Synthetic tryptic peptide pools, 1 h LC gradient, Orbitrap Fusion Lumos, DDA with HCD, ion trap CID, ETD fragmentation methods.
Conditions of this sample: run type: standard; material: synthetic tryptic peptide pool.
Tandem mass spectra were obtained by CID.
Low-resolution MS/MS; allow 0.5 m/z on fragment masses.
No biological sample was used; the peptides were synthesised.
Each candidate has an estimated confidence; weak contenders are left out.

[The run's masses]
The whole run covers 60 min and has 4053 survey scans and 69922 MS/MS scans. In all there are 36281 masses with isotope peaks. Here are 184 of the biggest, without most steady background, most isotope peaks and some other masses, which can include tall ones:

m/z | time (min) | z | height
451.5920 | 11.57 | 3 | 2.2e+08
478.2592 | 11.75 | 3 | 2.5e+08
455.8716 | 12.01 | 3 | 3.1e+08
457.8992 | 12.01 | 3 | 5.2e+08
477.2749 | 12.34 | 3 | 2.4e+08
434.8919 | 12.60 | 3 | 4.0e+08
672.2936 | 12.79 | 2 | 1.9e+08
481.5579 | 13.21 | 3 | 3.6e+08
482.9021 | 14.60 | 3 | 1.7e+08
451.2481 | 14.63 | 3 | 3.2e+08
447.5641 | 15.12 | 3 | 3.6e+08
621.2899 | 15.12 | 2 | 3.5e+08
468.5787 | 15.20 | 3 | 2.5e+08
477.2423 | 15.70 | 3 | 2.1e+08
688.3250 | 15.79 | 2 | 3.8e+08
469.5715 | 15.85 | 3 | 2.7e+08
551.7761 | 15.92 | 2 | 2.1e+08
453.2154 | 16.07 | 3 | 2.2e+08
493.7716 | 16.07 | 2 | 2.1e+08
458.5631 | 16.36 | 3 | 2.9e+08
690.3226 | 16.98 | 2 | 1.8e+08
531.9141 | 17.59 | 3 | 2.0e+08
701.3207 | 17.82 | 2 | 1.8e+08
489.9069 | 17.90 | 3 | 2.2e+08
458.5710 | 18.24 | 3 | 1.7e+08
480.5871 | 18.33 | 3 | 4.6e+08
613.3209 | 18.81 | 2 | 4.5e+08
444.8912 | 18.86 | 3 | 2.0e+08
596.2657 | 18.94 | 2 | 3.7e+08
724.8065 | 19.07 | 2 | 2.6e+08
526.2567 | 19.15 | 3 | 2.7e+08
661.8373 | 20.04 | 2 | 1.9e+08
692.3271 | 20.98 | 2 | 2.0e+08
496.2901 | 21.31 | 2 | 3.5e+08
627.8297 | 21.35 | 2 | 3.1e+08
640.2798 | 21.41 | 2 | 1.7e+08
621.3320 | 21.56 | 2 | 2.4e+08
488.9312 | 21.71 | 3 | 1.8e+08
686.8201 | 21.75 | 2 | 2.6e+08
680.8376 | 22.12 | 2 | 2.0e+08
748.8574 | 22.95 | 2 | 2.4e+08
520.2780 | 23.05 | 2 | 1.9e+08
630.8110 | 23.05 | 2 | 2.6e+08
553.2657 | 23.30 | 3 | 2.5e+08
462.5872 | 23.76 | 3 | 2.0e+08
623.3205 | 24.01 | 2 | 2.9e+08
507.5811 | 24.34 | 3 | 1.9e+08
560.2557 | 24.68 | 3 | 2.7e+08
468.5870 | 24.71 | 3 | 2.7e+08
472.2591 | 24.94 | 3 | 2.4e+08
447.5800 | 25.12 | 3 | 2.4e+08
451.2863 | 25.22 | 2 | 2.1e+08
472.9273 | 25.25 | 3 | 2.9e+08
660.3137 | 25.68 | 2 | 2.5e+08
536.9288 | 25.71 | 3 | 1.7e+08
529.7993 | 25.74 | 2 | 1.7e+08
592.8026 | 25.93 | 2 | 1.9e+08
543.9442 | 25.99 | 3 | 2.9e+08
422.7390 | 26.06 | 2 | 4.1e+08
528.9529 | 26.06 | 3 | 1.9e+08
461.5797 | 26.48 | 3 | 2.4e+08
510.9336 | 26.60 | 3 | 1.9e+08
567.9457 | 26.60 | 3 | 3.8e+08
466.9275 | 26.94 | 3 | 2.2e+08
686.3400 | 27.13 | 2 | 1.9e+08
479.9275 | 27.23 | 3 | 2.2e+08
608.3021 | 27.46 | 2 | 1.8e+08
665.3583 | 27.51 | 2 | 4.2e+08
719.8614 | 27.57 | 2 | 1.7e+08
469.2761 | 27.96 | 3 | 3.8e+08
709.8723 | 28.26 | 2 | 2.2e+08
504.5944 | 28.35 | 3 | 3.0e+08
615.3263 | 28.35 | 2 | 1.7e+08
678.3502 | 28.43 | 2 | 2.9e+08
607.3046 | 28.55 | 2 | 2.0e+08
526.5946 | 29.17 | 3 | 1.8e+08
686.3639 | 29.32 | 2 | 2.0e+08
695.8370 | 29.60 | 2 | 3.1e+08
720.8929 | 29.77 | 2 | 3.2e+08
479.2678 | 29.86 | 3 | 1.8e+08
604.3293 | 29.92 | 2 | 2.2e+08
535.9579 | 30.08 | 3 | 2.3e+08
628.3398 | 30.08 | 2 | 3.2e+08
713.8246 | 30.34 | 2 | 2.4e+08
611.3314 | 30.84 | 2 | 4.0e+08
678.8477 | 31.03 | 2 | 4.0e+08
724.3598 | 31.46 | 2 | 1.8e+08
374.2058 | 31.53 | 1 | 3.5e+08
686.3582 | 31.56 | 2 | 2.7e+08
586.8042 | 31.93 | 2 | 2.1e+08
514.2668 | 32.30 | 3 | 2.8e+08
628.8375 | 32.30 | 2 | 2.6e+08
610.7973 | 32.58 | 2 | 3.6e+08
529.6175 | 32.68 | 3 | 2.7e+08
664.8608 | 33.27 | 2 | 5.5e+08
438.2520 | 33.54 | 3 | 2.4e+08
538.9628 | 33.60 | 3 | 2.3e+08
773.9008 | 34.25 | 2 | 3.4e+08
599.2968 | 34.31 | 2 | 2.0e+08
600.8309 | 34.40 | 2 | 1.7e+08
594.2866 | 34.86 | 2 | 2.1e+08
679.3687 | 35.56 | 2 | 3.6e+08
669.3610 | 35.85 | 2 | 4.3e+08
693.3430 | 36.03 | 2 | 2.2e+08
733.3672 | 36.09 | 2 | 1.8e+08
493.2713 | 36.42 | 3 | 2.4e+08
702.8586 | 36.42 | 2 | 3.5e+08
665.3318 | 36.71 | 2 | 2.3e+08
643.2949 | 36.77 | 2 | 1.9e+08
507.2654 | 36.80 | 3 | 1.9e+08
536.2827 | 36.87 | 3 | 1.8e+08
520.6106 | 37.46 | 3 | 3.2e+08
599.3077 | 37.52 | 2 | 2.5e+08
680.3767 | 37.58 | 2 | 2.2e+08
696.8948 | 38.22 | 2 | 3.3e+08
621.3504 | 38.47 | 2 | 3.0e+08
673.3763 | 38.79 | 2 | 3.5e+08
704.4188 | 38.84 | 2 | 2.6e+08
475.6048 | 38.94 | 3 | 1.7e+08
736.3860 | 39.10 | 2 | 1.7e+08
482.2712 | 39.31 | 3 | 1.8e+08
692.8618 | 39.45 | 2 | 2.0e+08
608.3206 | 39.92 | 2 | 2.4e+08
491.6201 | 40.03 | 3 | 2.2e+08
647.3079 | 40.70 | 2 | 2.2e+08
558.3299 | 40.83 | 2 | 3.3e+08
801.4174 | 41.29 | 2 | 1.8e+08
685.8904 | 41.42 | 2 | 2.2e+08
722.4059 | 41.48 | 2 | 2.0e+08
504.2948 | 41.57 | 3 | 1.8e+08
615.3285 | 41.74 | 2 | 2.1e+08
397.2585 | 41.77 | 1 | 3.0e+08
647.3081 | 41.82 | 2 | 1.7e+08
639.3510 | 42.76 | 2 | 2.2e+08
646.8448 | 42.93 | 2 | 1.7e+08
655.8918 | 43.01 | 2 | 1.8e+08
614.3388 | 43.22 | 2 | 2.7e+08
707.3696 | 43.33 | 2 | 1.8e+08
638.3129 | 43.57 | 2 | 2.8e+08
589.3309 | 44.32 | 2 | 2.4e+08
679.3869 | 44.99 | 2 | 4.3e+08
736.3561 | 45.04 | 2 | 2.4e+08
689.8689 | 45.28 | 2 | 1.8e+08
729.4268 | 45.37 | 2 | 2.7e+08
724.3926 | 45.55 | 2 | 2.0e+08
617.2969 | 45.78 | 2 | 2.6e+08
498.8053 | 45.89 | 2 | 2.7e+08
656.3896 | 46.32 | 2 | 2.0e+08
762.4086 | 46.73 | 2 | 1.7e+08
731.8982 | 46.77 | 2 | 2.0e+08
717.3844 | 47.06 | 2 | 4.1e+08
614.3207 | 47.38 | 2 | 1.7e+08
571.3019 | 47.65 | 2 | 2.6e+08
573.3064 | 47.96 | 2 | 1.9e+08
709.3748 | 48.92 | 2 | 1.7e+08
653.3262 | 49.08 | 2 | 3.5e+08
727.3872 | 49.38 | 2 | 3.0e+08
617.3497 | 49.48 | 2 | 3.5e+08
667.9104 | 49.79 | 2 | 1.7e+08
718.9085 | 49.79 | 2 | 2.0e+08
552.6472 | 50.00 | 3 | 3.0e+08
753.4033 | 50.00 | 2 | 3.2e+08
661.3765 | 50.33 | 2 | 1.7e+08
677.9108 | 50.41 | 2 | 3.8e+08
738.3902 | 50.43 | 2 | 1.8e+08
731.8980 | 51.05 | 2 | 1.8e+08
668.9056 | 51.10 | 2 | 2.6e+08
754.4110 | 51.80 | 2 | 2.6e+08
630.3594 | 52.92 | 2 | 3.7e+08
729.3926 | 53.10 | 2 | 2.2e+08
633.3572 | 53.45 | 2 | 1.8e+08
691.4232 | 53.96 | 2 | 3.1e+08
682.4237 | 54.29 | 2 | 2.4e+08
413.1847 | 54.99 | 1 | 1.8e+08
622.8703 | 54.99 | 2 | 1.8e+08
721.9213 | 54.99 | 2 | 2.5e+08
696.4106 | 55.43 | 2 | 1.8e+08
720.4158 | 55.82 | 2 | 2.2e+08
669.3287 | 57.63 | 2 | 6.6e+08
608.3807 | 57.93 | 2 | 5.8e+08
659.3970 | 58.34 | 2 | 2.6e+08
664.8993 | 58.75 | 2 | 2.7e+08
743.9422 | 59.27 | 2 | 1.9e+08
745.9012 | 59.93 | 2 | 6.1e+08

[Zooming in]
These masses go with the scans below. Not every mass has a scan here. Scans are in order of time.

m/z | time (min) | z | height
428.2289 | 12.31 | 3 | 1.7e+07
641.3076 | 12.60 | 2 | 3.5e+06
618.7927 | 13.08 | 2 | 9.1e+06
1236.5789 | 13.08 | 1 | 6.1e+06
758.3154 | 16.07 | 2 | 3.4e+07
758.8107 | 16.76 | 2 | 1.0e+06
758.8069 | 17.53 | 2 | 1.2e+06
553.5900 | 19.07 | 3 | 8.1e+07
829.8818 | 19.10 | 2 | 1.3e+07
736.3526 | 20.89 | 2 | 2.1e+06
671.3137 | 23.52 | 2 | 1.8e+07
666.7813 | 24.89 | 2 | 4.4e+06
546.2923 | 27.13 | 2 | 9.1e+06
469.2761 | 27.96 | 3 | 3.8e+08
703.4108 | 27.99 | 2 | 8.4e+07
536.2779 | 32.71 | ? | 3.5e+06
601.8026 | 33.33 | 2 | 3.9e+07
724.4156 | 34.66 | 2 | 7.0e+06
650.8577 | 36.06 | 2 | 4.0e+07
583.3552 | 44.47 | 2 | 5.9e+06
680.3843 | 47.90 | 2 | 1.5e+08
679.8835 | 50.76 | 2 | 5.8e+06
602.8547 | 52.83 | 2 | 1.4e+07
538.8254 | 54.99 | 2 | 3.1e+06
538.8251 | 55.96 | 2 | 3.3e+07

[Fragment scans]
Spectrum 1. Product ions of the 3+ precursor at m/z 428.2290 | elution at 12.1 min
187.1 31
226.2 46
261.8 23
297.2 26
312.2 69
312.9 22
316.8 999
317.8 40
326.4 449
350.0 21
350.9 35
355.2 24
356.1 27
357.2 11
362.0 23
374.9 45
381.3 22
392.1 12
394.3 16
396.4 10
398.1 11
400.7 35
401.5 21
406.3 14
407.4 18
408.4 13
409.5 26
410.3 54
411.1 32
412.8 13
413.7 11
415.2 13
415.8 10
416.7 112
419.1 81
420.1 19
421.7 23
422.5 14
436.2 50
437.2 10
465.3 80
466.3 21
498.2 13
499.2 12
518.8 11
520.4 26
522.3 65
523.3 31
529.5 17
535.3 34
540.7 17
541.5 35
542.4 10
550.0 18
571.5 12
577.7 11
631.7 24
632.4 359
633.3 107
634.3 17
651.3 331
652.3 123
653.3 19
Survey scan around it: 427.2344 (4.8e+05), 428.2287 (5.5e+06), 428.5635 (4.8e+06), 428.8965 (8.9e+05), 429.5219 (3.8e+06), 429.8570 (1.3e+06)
Best hit: KESSVTEFISR
Certainty: 0.80
Close rivals: none in contention
Assigned peaks: b6++ at 316.8, y5++ at 326.4, b6+ at 632.4, y5+ at 651.3, y5+ isotope at 652.3, b6+ isotope at 633.3, y4+ at 522.3, b7++ at 381.3

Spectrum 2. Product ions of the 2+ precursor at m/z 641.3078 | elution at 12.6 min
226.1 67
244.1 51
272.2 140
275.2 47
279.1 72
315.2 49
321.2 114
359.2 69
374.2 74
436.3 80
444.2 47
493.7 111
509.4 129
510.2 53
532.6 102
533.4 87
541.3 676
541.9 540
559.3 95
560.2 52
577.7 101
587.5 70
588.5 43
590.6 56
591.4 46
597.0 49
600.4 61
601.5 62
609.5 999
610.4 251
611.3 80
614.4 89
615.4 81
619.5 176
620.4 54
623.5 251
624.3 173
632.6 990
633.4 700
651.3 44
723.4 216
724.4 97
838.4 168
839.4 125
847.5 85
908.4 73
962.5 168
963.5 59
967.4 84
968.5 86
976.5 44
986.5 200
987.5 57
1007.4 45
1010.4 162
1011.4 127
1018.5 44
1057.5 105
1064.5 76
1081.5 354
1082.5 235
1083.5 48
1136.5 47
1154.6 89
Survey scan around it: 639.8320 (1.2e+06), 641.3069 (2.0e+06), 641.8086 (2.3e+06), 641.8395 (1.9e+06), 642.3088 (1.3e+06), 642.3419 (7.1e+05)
Best hit: TVNEDSM[+15.9949]DVKK
Certainty: 0.99
Close rivals: none in contention
Assigned peaks: precursor-H2O++ at 632.6, y9++ or b5-H2O+ at 541.3, y9+ at 1081.5, y9+ isotope at 1082.5, y6+ at 723.4, y7+ at 838.4, y6+ isotope at 724.4, b5+ at 559.3, y8+ at 967.4, y9-NH3+ at 1064.5, y3+ at 374.2, b8+ at 908.4, b3+ at 315.2, y2+ at 275.2, b4+ at 444.2, b9+ at 1007.4

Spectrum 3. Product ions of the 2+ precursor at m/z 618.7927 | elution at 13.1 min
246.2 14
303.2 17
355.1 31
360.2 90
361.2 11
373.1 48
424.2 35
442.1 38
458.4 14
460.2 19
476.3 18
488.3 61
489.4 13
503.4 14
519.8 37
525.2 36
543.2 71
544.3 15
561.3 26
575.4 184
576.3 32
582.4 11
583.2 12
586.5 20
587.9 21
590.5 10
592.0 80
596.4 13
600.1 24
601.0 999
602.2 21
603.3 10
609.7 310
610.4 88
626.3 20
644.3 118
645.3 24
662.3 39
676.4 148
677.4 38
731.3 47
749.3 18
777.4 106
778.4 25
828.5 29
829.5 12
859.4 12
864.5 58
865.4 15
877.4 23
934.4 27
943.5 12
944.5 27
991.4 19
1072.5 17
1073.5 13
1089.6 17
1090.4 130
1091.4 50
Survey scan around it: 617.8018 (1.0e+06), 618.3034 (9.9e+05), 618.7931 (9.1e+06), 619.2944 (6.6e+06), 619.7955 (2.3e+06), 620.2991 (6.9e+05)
Best hit: [-17.0265]-QSSSSTTSQGGVK
Certainty: 0.99
Close rivals: none in contention
Assigned peaks: precursor-H2O++ at 609.7, y6+ at 575.4, y7+ at 676.4, b12+ at 1090.4, b7-H2O+ at 644.3, y8+ at 777.4, y4+ at 360.2, b6-H2O+ at 543.2, y5+ at 488.3, y9+ at 864.5, b12+ isotope at 1091.4, b4+ at 373.1, b8-H2O+ at 731.3, b7+ at 662.3, b5-H2O+ at 442.1, y7+ isotope at 677.4, y11++ at 519.8, y6+ isotope at 576.3, b4-H2O+ at 355.1, b10+ at 934.4, b6+ at 561.3, y8+ isotope at 778.4, b9+ at 877.4, b11+ at 991.4, b8+ at 749.3, y3+ at 303.2, y9+ isotope at 865.4, y2+ at 246.2, y5+ isotope at 489.4, y4+ isotope at 361.2

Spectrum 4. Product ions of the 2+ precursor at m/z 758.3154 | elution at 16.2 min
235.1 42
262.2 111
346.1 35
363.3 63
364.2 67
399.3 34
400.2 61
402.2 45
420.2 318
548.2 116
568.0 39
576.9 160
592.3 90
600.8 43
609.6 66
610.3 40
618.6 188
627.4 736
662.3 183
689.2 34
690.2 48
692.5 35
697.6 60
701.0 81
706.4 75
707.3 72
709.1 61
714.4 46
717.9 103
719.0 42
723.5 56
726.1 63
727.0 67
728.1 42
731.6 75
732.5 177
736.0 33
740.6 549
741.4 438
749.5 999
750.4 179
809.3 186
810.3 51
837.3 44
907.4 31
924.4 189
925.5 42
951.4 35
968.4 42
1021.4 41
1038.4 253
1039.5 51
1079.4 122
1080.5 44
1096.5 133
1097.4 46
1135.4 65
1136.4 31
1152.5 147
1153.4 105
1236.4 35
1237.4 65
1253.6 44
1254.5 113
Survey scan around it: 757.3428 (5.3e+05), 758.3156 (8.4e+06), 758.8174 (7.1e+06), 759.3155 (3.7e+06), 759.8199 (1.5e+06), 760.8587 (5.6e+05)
Best hit: DFTNNDM[+15.9949]NQGTSR
Certainty: 0.99
Close rivals: none in contention
Assigned peaks: precursor-H2O++ at 749.5, y11++ at 627.4, y4+ at 420.2, y9+ at 1038.4, y8+ at 924.4, y7+ at 809.3, y6+ at 662.3, y10++ at 576.9, y10+ at 1152.5, b9+ at 1096.5, b9-NH3+ at 1079.4, y5+ at 548.2, b11+ at 1254.5, y2+ at 262.2, b5+ at 592.3, y12++ at 701.0, b6+ at 707.3, b3+ at 364.2, b11-NH3+ at 1237.4, y3+ at 363.3, y7+ isotope at 810.3, y9+ isotope at 1039.5, b6-NH3+ at 690.2, b9+ isotope at 1097.4, y4-H2O+ at 402.2, y11+ at 1253.6, b7-NH3+ at 837.3, b9-NH3+ isotope at 1080.5, y8+ isotope at 925.5, b8+ at 968.4, a2+ at 235.1, y9-NH3+ at 1021.4, b8-NH3+ at 951.4, y8-NH3+ at 907.4

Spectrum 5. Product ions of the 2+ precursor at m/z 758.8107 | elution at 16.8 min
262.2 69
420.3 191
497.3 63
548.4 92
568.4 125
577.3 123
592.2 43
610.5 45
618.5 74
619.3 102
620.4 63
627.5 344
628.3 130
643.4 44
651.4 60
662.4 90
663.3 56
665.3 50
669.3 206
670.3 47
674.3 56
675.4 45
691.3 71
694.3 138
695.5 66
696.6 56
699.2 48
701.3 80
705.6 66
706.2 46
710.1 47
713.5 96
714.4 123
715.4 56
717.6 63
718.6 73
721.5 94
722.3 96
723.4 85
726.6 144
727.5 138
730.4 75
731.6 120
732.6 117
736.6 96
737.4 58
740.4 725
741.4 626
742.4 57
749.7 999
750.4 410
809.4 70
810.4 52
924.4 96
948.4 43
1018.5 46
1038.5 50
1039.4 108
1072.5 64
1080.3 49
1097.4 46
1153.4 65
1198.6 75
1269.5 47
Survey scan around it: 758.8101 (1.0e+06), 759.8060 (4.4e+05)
Against scan 4, the neutral mass is about 0.99 Da heavier. Recurring here: that scan's y5+, y6+, y7+, y8+, y9+, y10++, y11++ and y12++.
Best hit: DFTN[+0.9840]NDM[+15.9949]NQGTSR
Certainty: 0.55
Close rivals: DFTNN[+0.9840]DM[+15.9949]NQGTSR [0.40]
Too few site-determining ions to place the modification firmly.
Assigned peaks for the first candidate: precursor-H2O++ at 749.7, y11++ at 627.5, y4+ at 420.3, y10-H2O++ at 568.4, y10++ at 577.3, y8+ at 924.4, y5+ at 548.4, y6+ at 662.4, y12++ at 701.3, b6-NH3+ at 691.3, y7+ at 809.4, y2+ at 262.2, y10+ at 1153.4, y9+ at 1038.5, b9-NH3+ at 1080.3, b9+ at 1097.4

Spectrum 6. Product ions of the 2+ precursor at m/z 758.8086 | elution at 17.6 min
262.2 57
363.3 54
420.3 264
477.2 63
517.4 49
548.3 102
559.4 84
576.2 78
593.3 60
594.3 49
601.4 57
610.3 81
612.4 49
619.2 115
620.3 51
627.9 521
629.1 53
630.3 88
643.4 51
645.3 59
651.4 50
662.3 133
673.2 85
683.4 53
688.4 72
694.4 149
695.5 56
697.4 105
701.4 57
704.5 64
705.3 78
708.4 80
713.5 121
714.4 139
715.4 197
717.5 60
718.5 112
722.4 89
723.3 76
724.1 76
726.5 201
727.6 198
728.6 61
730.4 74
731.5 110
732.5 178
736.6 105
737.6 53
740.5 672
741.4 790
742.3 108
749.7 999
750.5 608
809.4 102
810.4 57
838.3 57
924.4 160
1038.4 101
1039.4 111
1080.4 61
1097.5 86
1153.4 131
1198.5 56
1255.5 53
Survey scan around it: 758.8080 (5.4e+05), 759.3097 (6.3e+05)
Against scan 4, this peptide measures about 0.99 Da heavier. The peaks in common include scan 4's y2+, y3+, y4+, y5+, y6+, y7+, y8+ and y12++.
Best hit: DFTNN[+0.9840]DM[+15.9949]NQGTSR
Certainty: 0.50
Close rivals: DFTN[+0.9840]NDM[+15.9949]NQGTSR [0.45]
Too few site-determining ions to place the modification firmly.
Assigned peaks for the first candidate: precursor-H2O++ at 749.7, y11++ at 627.9, y4+ at 420.3, y8+ at 924.4, y6+ at 662.3, y10+ at 1153.4, y9+ at 1039.4, y7+ at 809.4, y5+ at 548.3, b9+ at 1097.5, b5-NH3+ at 576.2, b9-NH3+ at 1080.4, b5+ at 593.3, y6-NH3+ at 645.3, y7+ isotope at 810.4, y2+ at 262.2, y12++ at 701.4, b7-NH3+ at 838.3, y3+ at 363.3, b11+ at 1255.5

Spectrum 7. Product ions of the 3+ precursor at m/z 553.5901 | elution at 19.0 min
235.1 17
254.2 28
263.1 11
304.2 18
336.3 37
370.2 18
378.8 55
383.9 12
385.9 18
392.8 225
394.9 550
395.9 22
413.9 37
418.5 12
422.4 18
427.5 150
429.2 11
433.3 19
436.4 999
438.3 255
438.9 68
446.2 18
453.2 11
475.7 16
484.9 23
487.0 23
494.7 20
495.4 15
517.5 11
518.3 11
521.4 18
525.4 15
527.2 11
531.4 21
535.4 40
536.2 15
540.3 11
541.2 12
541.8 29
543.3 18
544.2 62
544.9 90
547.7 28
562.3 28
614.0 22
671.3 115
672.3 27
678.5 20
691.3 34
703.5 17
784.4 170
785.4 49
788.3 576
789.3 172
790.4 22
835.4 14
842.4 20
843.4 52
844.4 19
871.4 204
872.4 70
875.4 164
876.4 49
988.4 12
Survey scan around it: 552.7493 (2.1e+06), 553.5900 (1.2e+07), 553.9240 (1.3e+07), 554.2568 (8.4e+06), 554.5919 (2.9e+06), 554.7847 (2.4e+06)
Best hit: RPC[+57.0215]EQISPEEEER
Certainty: 0.99
Close rivals: none in contention
Assigned peaks: b7++ at 436.4, y6+ at 788.3, y6++ at 394.9, y7++ at 438.3, b6++ at 392.8, b7+ at 871.4, y6+ isotope at 789.3, b6+ at 784.4, y7+ at 875.4, b7-H2O++ at 427.5, b5+ at 671.3, b7+ isotope at 872.4, y4-H2O+ at 544.2, y7+ isotope at 876.4, b6+ isotope at 785.4, b5++ at 336.3, y5+ at 691.3, b2+ at 254.2, y4+ at 562.3, b5+ isotope at 672.3, b8++ at 484.9, b10++ at 614.0, y8++ at 494.7

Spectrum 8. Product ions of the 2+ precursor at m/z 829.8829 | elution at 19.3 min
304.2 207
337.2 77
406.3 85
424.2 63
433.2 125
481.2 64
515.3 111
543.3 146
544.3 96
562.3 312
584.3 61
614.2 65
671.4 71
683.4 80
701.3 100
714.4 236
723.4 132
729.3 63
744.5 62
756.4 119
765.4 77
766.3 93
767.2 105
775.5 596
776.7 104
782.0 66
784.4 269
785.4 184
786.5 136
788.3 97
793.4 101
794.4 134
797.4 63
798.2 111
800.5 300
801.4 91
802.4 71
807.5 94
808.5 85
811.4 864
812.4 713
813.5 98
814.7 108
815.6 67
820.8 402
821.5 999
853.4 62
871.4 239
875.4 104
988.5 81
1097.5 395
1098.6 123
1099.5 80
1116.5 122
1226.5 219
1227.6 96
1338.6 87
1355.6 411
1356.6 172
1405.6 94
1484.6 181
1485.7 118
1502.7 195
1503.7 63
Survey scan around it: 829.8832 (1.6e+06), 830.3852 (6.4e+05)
Same neutral mass as scan 7, in a different charge state and at about the same time. Recurring here: scan 7's b5+, b6+, b7+, y4+, y6+ and y7+.
Best hit: RPC[+57.0215]EQISPEEEER
Certainty: 0.99
Close rivals: none in contention
Assigned peaks: b11+ at 1355.6, precursor-H2O++ at 820.8, b9+ at 1097.5, y4+ at 562.3, b6+ at 784.4, b7+ at 871.4, b10+ at 1226.5, y2+ at 304.2, y12+ at 1502.7, b12+ at 1484.6, b11+ isotope at 1356.6, b4+ at 543.3, y3+ at 433.2, b9+ isotope at 1098.6, y9+ at 1116.5, a6+ at 756.4, b12+ isotope at 1485.7, a4+ at 515.3, y7+ at 875.4, y6+ at 788.3, y11+ at 1405.6, b6-H2O+ at 766.3, b11-NH3+ at 1338.6, y8+ at 988.5, b5+ at 671.4, y12+ isotope at 1503.7, b7-H2O+ at 853.4

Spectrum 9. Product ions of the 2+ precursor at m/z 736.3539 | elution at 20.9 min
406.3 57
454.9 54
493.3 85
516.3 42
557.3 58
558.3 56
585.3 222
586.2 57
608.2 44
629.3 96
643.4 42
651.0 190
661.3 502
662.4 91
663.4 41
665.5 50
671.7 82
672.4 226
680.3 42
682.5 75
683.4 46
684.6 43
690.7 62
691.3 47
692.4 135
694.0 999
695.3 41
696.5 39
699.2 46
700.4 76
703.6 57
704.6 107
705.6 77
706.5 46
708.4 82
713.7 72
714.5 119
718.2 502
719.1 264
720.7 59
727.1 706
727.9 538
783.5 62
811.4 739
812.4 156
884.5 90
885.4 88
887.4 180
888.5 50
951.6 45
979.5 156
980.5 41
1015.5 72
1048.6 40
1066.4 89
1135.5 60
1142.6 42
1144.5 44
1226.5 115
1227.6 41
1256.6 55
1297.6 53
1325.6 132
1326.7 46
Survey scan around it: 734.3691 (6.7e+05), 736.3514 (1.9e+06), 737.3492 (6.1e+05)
Best hit: [+42.0106]-EREGAPEPASC[+57.0215]VK
Certainty: 0.70
Close rivals: none in contention
Assigned peaks: b7+ at 811.4, precursor-H2O++ at 727.1, y6+ at 661.3, b5+ at 585.3, y12++ at 651.0, y8+ at 887.4, b7+ isotope at 812.4, b9+ at 979.5, b12+ at 1325.6, b11+ at 1226.5, y6+ isotope at 662.4, b10+ at 1066.4, y4+ at 493.3, b6+ at 682.5, y10+ at 1015.5, a7+ at 783.5, a5+ at 557.3, y3+ at 406.3, b5+ isotope at 586.2, a12+ at 1297.6, y8+ isotope at 888.5, b12+ isotope at 1326.7, y11+ at 1144.5, y6-H2O+ at 643.4, b9+ isotope at 980.5, b11+ isotope at 1227.6, b10-H2O+ at 1048.6

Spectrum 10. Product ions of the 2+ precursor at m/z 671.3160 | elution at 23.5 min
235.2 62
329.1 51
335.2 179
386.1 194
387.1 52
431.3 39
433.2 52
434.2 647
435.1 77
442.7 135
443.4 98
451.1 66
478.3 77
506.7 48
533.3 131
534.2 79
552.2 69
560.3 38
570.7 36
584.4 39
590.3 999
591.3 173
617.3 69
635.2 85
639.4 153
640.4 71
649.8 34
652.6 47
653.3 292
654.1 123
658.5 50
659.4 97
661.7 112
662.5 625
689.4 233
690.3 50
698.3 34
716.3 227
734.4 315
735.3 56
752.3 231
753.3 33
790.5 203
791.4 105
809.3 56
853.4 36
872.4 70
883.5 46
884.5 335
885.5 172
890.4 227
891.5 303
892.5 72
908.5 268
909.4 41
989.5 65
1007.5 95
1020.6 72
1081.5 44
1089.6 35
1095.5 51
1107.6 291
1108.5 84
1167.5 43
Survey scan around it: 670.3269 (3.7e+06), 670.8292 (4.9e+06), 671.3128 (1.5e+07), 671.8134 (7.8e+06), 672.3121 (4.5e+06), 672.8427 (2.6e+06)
Best hit: SM[+15.9949]SETTVGVVC[+57.0215]R
Certainty: 0.99
Close rivals: none in contention
Assigned peaks: y5+ at 590.3, y3+ at 434.2, precursor-H2O++ at 662.5, b7-H2O+ at 734.4, y8+ at 891.5, b6+ at 653.3, y10+ at 1107.6, b9+ at 908.5, y6+ at 689.4, b7+ at 752.3, b9-H2O+ at 890.4, y7+ at 790.5, y2+ at 335.2, y5+ isotope at 591.3, y4+ at 533.3, b10+ at 1007.5, b6-H2O+ at 635.2, y10+ isotope at 1108.5, y3+ isotope at 435.1, y8+ isotope at 892.5, y9+ at 1020.6, b5+ at 552.2, b4+ at 451.1, b10-H2O+ at 989.5, b2+ at 235.2, b8+ at 809.3, b7-H2O+ isotope at 735.3, b4-H2O+ at 433.2, y6+ isotope at 690.3, b11+ at 1167.5, b9+ isotope at 909.4, y10-H2O+ at 1089.6, b7+ isotope at 753.3

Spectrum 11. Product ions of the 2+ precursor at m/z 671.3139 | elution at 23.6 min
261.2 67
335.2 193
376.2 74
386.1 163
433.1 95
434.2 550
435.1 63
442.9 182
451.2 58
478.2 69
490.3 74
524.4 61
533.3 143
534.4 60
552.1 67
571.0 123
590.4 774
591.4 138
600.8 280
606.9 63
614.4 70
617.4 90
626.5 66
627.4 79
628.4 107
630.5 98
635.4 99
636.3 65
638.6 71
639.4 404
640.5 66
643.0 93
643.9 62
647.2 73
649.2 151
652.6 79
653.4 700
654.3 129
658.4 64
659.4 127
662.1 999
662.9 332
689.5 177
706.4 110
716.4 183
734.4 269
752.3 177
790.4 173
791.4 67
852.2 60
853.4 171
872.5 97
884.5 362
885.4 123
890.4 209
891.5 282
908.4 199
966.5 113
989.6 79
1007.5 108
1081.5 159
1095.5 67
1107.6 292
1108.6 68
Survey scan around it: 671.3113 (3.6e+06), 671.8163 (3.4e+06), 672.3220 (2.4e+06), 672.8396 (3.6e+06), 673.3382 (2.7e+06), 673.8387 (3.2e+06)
Same precursor as scan 10 and at about the same time. Recurring here: that scan's y2+, y3+, y4+, y5+, y6+, y7+, y8+ and y10+.
Best hit: SM[+15.9949]SETTVGVVC[+57.0215]R
Certainty: 0.99
Close rivals: none in contention
Assigned peaks: precursor-H2O++ at 662.1, y5+ at 590.4, b6+ at 653.4, y3+ at 434.2, y10+ at 1107.6, y8+ at 891.5, b7-H2O+ at 734.4, b9-H2O+ at 890.4, b9+ at 908.4, y2+ at 335.2, y6+ at 689.5, b7+ at 752.3, y7+ at 790.4, y4+ at 533.3, y5+ isotope at 591.4, b6+ isotope at 654.3, b10+ at 1007.5, b4-H2O+ at 433.1, b10-H2O+ at 989.6, y10+ isotope at 1108.6, b5+ at 552.1, y3+ isotope at 435.1, y4+ isotope at 534.4, b4+ at 451.2

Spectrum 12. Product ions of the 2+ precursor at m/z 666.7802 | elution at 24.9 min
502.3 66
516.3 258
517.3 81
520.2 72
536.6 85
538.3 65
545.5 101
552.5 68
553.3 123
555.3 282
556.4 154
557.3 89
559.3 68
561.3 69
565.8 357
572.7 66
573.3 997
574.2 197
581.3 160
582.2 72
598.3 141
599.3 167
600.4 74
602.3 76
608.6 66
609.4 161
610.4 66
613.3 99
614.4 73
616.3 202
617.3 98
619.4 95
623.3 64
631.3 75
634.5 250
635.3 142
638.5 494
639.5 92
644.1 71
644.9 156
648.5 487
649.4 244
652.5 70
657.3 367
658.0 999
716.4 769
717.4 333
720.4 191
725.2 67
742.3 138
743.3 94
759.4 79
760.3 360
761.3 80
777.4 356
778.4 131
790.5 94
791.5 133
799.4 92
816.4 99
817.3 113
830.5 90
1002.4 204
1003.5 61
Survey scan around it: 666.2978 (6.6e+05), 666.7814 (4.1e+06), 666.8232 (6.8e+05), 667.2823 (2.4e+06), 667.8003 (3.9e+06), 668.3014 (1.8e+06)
Best hit: DSQD[-18.0106]AGGFGPEDR
Certainty: 0.70
Close rivals: none in contention
Assigned peaks: precursor-H2O++ at 658.0, y5+ at 573.3, b8+ at 760.3, y11++ at 565.8, y7+ at 777.4, y5-H2O+ at 555.3, y4+ at 516.3, y10+ at 1002.4, y5+ isotope at 574.2, y6+ at 720.4, y12++ at 609.4, b8-H2O+ at 742.3, y7+ isotope at 778.4, b9+ at 817.3, y8-H2O+ at 816.4, b7+ at 613.3, b9-H2O+ at 799.4, y4+ isotope at 517.3, b8+ isotope at 761.3, y7-H2O+ at 759.4, b6-H2O+ at 538.3, y10+ isotope at 1003.5

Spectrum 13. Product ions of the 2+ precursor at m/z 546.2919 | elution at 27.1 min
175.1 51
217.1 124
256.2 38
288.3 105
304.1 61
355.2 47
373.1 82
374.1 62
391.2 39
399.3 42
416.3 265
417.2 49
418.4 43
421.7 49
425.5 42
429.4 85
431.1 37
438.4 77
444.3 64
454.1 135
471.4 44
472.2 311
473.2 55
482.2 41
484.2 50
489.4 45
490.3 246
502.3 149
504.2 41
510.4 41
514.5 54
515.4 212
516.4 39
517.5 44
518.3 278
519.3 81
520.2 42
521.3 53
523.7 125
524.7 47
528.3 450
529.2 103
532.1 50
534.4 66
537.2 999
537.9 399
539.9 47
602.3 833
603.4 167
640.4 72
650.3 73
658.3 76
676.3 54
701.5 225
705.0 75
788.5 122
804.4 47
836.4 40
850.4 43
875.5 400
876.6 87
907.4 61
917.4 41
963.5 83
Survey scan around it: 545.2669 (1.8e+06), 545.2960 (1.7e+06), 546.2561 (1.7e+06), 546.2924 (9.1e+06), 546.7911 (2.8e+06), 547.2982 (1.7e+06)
Best hit: TDSSVSVQLR
Certainty: 0.99
Close rivals: none in contention
Assigned peaks: precursor-H2O++ at 537.2, y5+ at 602.3, y8+ at 875.5, b5-H2O+ at 472.2, y3+ at 416.3, b5+ at 490.3, y6+ at 701.5, y4+ at 515.4, y5+ isotope at 603.4, b2+ at 217.1, y7+ at 788.5, y2+ at 288.3, y8+ isotope at 876.6, y8-H2O++ at 429.4, b4-H2O+ at 373.1, b7-H2O+ at 658.3, b3+ at 304.1, b5-H2O+ isotope at 473.2, b7+ at 676.3, y1+ at 175.1, y3+ isotope at 417.2, b8+ at 804.4, y3-NH3+ at 399.3, b9+ at 917.4, b4+ at 391.2, y4+ isotope at 516.4

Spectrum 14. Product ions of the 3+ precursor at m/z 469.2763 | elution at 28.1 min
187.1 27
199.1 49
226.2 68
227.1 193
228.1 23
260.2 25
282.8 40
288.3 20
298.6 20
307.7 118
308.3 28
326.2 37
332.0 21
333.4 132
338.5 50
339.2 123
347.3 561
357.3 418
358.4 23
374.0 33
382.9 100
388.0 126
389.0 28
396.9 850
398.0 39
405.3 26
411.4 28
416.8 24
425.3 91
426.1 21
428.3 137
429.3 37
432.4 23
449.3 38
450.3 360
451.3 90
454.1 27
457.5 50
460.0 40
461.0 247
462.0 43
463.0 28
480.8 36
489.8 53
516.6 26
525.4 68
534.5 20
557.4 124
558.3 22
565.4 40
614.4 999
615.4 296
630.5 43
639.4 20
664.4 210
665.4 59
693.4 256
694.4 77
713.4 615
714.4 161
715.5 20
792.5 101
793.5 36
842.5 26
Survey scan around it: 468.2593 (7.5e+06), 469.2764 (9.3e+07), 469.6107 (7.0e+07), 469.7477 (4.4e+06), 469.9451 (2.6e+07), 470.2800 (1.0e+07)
Best hit: KPLQPEVGEAPLK
Certainty: 0.99
Close rivals: none in contention
Assigned peaks: y6+ at 614.4, b7++ at 396.9, y7+ at 713.4, b6++ at 347.3, y3+ or y7++ at 357.3, b4-NH3+ at 450.3, y6+ isotope at 615.4, b6+ at 693.4, y7+ isotope at 714.4, y4+ at 428.3, b7-H2O++ at 388.0, y5+ at 557.4, b3+ or y3-H2O+ at 339.2, y6++ at 307.7, b7+ at 792.5, b8++ at 425.3, b4-NH3+ isotope at 451.3, b6+ isotope at 694.4, b2+ at 226.2, b9++ at 489.8, b4-H2O+ at 449.3, y4+ isotope at 429.3, b7+ isotope at 793.5, y8+ at 842.5, y2+ at 260.2, y5+ isotope at 558.3, y12++ at 639.4

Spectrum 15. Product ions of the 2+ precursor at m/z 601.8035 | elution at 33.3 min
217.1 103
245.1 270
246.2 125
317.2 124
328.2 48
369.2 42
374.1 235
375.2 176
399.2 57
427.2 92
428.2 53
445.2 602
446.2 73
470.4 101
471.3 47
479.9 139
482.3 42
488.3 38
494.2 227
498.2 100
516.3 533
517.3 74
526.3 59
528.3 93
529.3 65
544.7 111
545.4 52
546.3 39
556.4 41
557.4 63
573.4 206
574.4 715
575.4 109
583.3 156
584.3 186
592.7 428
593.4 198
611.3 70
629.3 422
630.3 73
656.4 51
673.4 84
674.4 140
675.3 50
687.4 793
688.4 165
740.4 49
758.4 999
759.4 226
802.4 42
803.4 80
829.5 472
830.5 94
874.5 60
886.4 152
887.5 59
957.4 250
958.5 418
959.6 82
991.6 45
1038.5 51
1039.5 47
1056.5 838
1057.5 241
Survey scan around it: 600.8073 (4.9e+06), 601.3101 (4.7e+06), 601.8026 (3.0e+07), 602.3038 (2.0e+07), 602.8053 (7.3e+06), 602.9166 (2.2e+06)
Best hit: DEEAALEQAVK
Certainty: 0.99
Close rivals: none in contention
Assigned peaks: y7+ at 758.4, b10+ at 1056.5, y6+ at 687.4, y5+ at 574.4, y4+ or b4+ at 445.2, b5+ at 516.3, y8+ at 829.5, precursor-H2O++ at 592.7, b6+ at 629.3, y9+ at 958.5, b2+ at 245.1, b9+ at 957.4, b10+ isotope at 1057.5, b3+ at 374.1, y7+ isotope at 759.4, y6+ isotope at 688.4, b8+ at 886.4, y9++ at 479.9, y2+ at 246.2, y3+ at 317.2, y5+ isotope at 575.4, a2+ at 217.1, b5-H2O+ at 498.2, y8+ isotope at 830.5, b4-H2O+ at 427.2, y9+ isotope at 959.6, b5+ isotope at 517.3, b6+ isotope at 630.3, b6-H2O+ at 611.3, y5-NH3+ at 557.4, b8+ isotope at 887.5, b10-H2O+ at 1038.5, y5-H2O+ at 556.4, a5+ at 488.3

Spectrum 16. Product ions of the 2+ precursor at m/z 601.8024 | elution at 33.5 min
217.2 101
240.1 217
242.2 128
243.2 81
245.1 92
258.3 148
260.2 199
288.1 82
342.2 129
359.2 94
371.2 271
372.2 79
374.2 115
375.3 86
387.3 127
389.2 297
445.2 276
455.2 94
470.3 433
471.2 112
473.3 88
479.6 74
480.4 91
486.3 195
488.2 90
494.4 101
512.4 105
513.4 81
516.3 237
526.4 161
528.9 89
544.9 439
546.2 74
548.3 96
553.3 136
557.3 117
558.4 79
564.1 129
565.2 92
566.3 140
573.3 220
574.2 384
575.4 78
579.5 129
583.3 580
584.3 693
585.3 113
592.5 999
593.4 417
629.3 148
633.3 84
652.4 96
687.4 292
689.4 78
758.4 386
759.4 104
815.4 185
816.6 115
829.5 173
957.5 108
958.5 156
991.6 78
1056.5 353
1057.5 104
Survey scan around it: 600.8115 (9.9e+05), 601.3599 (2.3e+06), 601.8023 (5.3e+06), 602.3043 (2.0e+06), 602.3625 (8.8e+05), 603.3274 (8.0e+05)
The same precursor as scan 15 and at about the same time. Recurring here: that scan's b9+, b10+, y5+, y6+, y7+, y8+, y9+ and y9++.
Best hit: DEEAALEQAVK
Certainty: 0.99
Close rivals: none in contention
Assigned peaks: precursor-H2O++ at 592.5, y7+ at 758.4, y5+ at 574.2, b10+ at 1056.5, y6+ at 687.4, y4+ or b4+ at 445.2, b5+ at 516.3, y8+ at 829.5, y9+ at 958.5, b6+ at 629.3, y5-NH3+ at 557.3, b3+ at 374.2, b9+ at 957.5, b10+ isotope at 1057.5, y7+ isotope at 759.4, a2+ at 217.2, b2+ at 245.1, a5+ at 488.2, y5+ isotope at 575.4, y9++ at 479.6

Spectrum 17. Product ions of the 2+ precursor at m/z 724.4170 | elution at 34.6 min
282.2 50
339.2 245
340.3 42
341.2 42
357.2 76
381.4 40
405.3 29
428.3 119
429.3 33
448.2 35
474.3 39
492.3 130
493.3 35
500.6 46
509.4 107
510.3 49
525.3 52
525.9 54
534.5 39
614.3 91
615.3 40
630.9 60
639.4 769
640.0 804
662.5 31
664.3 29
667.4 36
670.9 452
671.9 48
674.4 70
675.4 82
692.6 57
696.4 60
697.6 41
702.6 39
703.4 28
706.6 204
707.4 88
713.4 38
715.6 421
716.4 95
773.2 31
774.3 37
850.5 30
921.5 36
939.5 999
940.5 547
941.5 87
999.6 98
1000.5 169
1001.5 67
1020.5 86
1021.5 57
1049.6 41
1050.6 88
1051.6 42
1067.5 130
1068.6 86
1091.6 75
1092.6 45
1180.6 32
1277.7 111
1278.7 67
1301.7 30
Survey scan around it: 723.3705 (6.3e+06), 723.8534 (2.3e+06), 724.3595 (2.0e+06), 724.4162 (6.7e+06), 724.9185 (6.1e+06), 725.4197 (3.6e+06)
Compared with scan 14, the neutral mass is about 42.01 Da heavier. Recurring here: scan 14's y4+, y6+, y7+ and y12++.
Best hit: [+42.0106]-KPLQPEVGEAPLK
Certainty: 0.90
Close rivals: none in contention
Assigned peaks: y9+ at 939.5, y12++ at 639.4, y9+ isotope at 940.5, precursor-H2O++ at 715.6, y3-H2O+ at 339.2, y10+ at 1067.5, b4-NH3+ at 492.3, y4+ at 428.3, y12+ at 1277.7, b4+ at 509.4, y6+ at 614.3, y10-NH3+ at 1050.6, y10+ isotope at 1068.6, b9+ at 1020.5, y3+ at 357.2, b10+ at 1091.6, y12+ isotope at 1278.7, y7-NH3+ at 696.4, b9+ isotope at 1021.5, b4+ isotope at 510.3, b10+ isotope at 1092.6, y10-NH3+ isotope at 1051.6, y10-H2O+ at 1049.6, b3+ at 381.4, y6+ isotope at 615.3, y7+ at 713.4, y9-H2O+ at 921.5, b4-NH3+ isotope at 493.3, y4+ isotope at 429.3, y11+ at 1180.6, b12+ at 1301.7

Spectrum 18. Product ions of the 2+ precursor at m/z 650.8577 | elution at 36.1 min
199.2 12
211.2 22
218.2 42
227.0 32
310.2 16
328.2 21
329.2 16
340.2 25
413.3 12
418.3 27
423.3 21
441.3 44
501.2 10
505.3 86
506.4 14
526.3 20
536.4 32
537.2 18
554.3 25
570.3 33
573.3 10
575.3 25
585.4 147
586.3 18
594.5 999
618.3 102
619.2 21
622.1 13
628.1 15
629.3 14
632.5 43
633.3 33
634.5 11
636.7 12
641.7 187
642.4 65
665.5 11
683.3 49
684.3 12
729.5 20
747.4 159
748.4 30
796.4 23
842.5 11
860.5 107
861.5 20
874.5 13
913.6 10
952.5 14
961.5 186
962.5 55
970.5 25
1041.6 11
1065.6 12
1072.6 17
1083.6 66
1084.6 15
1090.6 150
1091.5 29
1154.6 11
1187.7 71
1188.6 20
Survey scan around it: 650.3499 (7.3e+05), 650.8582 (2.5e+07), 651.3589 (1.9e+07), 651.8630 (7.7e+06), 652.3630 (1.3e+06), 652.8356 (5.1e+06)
Best hit: IPETLELSAEAK
Certainty: 0.99
Close rivals: none in contention
Assigned peaks: y11++ at 594.5, precursor-H2O++ at 641.7, y9+ at 961.5, y7+ at 747.4, y10+ at 1090.6, y11-H2O++ at 585.4, y8+ at 860.5, y6+ at 618.3, y5+ at 505.3, y11+ at 1187.7, b10+ at 1083.6, y9+ isotope at 962.5, b6+ at 683.3, b4+ at 441.3, y2+ at 218.2, b5-H2O+ at 536.4, y7+ isotope at 748.4, y10+ isotope at 1091.5, y4+ at 418.3, b5+ at 554.3, b3+ at 340.2, b7+ at 796.4, b2+ at 211.2, b4-H2O+ at 423.3, y6+ isotope at 619.2, y7-H2O+ at 729.5, y11+ isotope at 1188.6, y8+ isotope at 861.5, b10+ isotope at 1084.6, y5+ isotope at 506.4, b6+ isotope at 684.3, b11+ at 1154.6

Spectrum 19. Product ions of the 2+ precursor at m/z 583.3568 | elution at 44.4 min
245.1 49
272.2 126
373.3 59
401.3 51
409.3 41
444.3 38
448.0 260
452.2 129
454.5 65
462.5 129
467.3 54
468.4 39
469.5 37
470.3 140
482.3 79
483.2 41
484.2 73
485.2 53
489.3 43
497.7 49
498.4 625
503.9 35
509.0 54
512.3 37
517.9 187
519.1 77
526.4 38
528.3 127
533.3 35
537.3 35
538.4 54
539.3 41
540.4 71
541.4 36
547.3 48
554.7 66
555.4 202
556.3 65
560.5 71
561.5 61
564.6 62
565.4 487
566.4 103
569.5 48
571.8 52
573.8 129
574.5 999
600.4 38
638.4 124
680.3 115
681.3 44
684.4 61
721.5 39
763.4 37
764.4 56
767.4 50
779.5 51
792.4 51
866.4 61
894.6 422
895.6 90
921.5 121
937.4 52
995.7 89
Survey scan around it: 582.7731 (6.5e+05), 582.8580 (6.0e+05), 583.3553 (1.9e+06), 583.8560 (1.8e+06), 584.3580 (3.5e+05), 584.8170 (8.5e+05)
Best hit: AVTPLRPGELL
Certainty: 0.99
Close rivals: none in contention
Assigned peaks: precursor-H2O++ at 574.5, y9++ at 498.4, y8+ at 894.6, y8++ at 448.0, b10++ at 517.9, y5+ at 528.3, b3+ at 272.2, b6+ at 638.4, b9+ at 921.5, y8+ isotope at 895.6, y9+ at 995.7, b5+ at 482.3, y6+ at 684.4, y7-H2O+ at 779.5, b8+ at 792.4

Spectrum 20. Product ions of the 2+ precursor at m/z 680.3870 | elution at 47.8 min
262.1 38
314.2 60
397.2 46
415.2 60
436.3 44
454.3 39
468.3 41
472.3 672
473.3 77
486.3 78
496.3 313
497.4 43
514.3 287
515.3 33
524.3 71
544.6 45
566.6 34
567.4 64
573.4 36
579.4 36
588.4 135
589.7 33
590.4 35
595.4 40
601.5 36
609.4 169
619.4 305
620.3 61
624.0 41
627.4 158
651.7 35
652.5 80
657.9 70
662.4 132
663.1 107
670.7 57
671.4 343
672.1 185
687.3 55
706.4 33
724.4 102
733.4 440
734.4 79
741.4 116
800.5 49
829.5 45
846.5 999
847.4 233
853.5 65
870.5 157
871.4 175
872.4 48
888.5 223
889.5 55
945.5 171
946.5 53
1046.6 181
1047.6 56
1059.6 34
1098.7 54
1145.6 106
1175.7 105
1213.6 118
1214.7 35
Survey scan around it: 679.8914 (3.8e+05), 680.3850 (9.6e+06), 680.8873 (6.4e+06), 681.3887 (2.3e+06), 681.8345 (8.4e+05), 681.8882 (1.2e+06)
Best hit: LAETVLNFPLDK
Certainty: 0.99
Close rivals: none in contention
Assigned peaks: y7+ at 846.5, y4+ at 472.3, y6+ at 733.4, precursor-H2O++ at 671.4, b5-H2O+ at 496.3, y5+ at 619.4, b5+ at 514.3, y7+ isotope at 847.4, b8+ at 888.5, y9+ at 1046.6, b8-NH3+ at 871.4, y8+ at 945.5, b6-H2O+ at 609.4, b6+ at 627.4, b8-H2O+ at 870.5, y10++ at 588.4, b11+ at 1213.6, b7+ at 741.4, y10+ at 1175.7, b7-NH3+ at 724.4, y6+ isotope at 734.4, a5+ at 486.3, y5+ isotope at 620.3, b3+ at 314.2, b4+ at 415.2, y9+ isotope at 1047.6, b8+ isotope at 889.5, b10+ at 1098.7, y8+ isotope at 946.5, b8-NH3+ isotope at 872.4, b4-H2O+ at 397.2, y7-NH3+ at 829.5, b5-H2O+ isotope at 497.4, y11++ at 624.0, y4-H2O+ at 454.3, y2+ at 262.1, b11+ isotope at 1214.7, b5+ isotope at 515.3

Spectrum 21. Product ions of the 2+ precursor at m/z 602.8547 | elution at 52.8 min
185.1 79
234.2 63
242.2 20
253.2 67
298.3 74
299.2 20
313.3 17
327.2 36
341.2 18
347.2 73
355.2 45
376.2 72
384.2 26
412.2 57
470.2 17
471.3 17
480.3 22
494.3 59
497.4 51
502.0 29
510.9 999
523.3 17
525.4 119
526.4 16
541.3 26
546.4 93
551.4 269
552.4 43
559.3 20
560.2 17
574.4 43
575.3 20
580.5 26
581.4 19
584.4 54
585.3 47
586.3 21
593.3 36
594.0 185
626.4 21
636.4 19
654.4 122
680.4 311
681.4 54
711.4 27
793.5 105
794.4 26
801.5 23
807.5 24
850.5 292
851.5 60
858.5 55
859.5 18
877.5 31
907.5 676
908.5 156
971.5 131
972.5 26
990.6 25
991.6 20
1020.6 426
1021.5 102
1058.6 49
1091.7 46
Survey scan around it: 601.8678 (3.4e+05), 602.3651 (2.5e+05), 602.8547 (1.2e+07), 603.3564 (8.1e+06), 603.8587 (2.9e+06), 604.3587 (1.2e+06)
Best hit: ALIGGLEGFLSK
Certainty: 0.99
Close rivals: none in contention
Assigned peaks: y10++ at 510.9, y9+ at 907.5, y10+ at 1020.6, y6+ at 680.4, y8+ at 850.5, y5+ at 551.4, precursor-H2O++ at 594.0, y9+ isotope at 908.5, b10+ at 971.5, b7+ at 654.4, b6+ at 525.4, y7+ at 793.5, y10+ isotope at 1021.5, b2+ at 185.1, b3+ at 298.3, y3+ at 347.2, y2+ at 234.2, y8+ isotope at 851.5, y4+ at 494.3, b5+ at 412.2, b9+ at 858.5, y6+ isotope at 681.4, a6+ at 497.4, b11+ at 1058.6, b4+ at 355.2, y5+ isotope at 552.4, a4+ at 327.2, b8+ at 711.4, a5+ at 384.2, y7+ isotope at 794.4, b10+ isotope at 972.5, a7+ at 626.4, b7-H2O+ at 636.4, b9+ isotope at 859.5, b6+ isotope at 526.4

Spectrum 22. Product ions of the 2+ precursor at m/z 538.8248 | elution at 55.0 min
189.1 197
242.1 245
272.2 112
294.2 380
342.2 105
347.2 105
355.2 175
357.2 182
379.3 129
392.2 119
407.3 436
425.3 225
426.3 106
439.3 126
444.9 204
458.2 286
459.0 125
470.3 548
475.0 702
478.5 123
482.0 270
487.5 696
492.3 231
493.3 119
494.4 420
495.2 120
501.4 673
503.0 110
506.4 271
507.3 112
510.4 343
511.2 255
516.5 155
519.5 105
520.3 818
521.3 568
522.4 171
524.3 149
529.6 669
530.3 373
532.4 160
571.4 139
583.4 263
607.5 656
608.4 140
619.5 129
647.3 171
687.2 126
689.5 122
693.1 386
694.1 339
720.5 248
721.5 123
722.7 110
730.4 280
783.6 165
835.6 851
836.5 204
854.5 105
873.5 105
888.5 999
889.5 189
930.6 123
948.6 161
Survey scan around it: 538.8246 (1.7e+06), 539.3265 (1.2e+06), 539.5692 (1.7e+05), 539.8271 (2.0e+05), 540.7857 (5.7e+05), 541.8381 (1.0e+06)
Best hit: IKLDLFSALG
Certainty: 0.99
Close rivals: none in contention
Assigned peaks: b8+ at 888.5, y8+ at 835.6, b9++ at 501.4, precursor-H2O++ at 529.6, y6+ at 607.5, b4+ at 470.3, y5+ at 494.4, b6+ at 730.4, b5+ at 583.4, b2+ or y3-H2O+ at 242.1, y8+ isotope at 836.5, y2+ at 189.1, b8+ isotope at 889.5, b3+ at 355.2, y6+ isotope at 608.4, y5+ isotope at 495.2, y4+ at 347.2

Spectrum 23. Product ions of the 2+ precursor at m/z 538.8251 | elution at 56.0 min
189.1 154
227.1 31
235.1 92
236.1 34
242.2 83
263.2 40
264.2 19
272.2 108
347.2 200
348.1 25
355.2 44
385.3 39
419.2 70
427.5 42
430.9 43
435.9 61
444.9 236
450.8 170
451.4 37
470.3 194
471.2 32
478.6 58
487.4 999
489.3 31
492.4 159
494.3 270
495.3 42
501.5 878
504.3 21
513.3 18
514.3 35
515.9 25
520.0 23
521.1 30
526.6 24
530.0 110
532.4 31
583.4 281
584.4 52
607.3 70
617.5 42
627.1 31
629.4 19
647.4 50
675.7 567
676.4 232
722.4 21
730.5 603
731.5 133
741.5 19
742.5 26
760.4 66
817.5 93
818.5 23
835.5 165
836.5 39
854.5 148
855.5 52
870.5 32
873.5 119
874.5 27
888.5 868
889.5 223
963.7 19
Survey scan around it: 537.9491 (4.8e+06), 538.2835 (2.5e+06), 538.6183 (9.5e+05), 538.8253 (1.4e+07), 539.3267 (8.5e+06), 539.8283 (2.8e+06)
Same precursor as scan 22. Shared peaks include that scan's b6+, b8+, b9++, y2+, y4+, y5+, y6+ and y8+.
Best hit: IKLDLFSALG
Certainty: 0.99
Close rivals: none in contention
Assigned peaks: b9++ at 501.5, b8+ at 888.5, b6+ at 730.5, b5+ at 583.4, y5+ at 494.3, b8++ at 444.9, b8+ isotope at 889.5, y4+ at 347.2, b4+ at 470.3, y8+ at 835.5, y2+ at 189.1, b6+ isotope at 731.5, precursor-H2O++ at 530.0, b7+ at 817.5, b2+ at 242.2, y6+ at 607.3, b5+ isotope at 584.4, b3+ at 355.2, y5+ isotope at 495.3, y8+ isotope at 836.5, b8-H2O+ at 870.5, b4+ isotope at 471.2, b7+ isotope at 818.5, y7+ at 722.4

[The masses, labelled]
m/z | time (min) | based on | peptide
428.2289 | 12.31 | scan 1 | KESSVTEFISR (uncertain)
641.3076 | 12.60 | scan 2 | TVNEDSM[+15.9949]DVKK
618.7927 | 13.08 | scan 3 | [-17.0265]-QSSSSTTSQGGVK
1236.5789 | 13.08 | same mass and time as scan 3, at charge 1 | [-17.0265]-QSSSSTTSQGGVK
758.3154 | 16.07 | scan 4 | DFTNNDM[+15.9949]NQGTSR
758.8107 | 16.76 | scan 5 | DFTN[+0.9840]NDM[+15.9949]NQGTSR (site uncertain)
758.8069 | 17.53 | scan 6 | DFTNN[+0.9840]DM[+15.9949]NQGTSR (site uncertain)
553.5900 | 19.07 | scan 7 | RPC[+57.0215]EQISPEEEER
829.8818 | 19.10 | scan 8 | RPC[+57.0215]EQISPEEEER
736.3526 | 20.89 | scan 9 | [+42.0106]-EREGAPEPASC[+57.0215]VK (uncertain)
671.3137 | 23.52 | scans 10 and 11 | SM[+15.9949]SETTVGVVC[+57.0215]R
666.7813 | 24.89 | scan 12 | DSQD[-18.0106]AGGFGPEDR (uncertain)
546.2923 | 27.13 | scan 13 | TDSSVSVQLR
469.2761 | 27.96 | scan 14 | KPLQPEVGEAPLK
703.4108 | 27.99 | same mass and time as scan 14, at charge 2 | KPLQPEVGEAPLK
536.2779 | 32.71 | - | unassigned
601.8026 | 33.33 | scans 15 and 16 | DEEAALEQAVK
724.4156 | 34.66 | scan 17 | [+42.0106]-KPLQPEVGEAPLK
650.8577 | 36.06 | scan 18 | IPETLELSAEAK
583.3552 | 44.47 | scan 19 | AVTPLRPGELL
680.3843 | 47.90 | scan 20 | LAETVLNFPLDK
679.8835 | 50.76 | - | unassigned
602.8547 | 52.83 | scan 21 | ALIGGLEGFLSK
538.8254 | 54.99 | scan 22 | IKLDLFSALG
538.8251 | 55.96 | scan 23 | IKLDLFSALG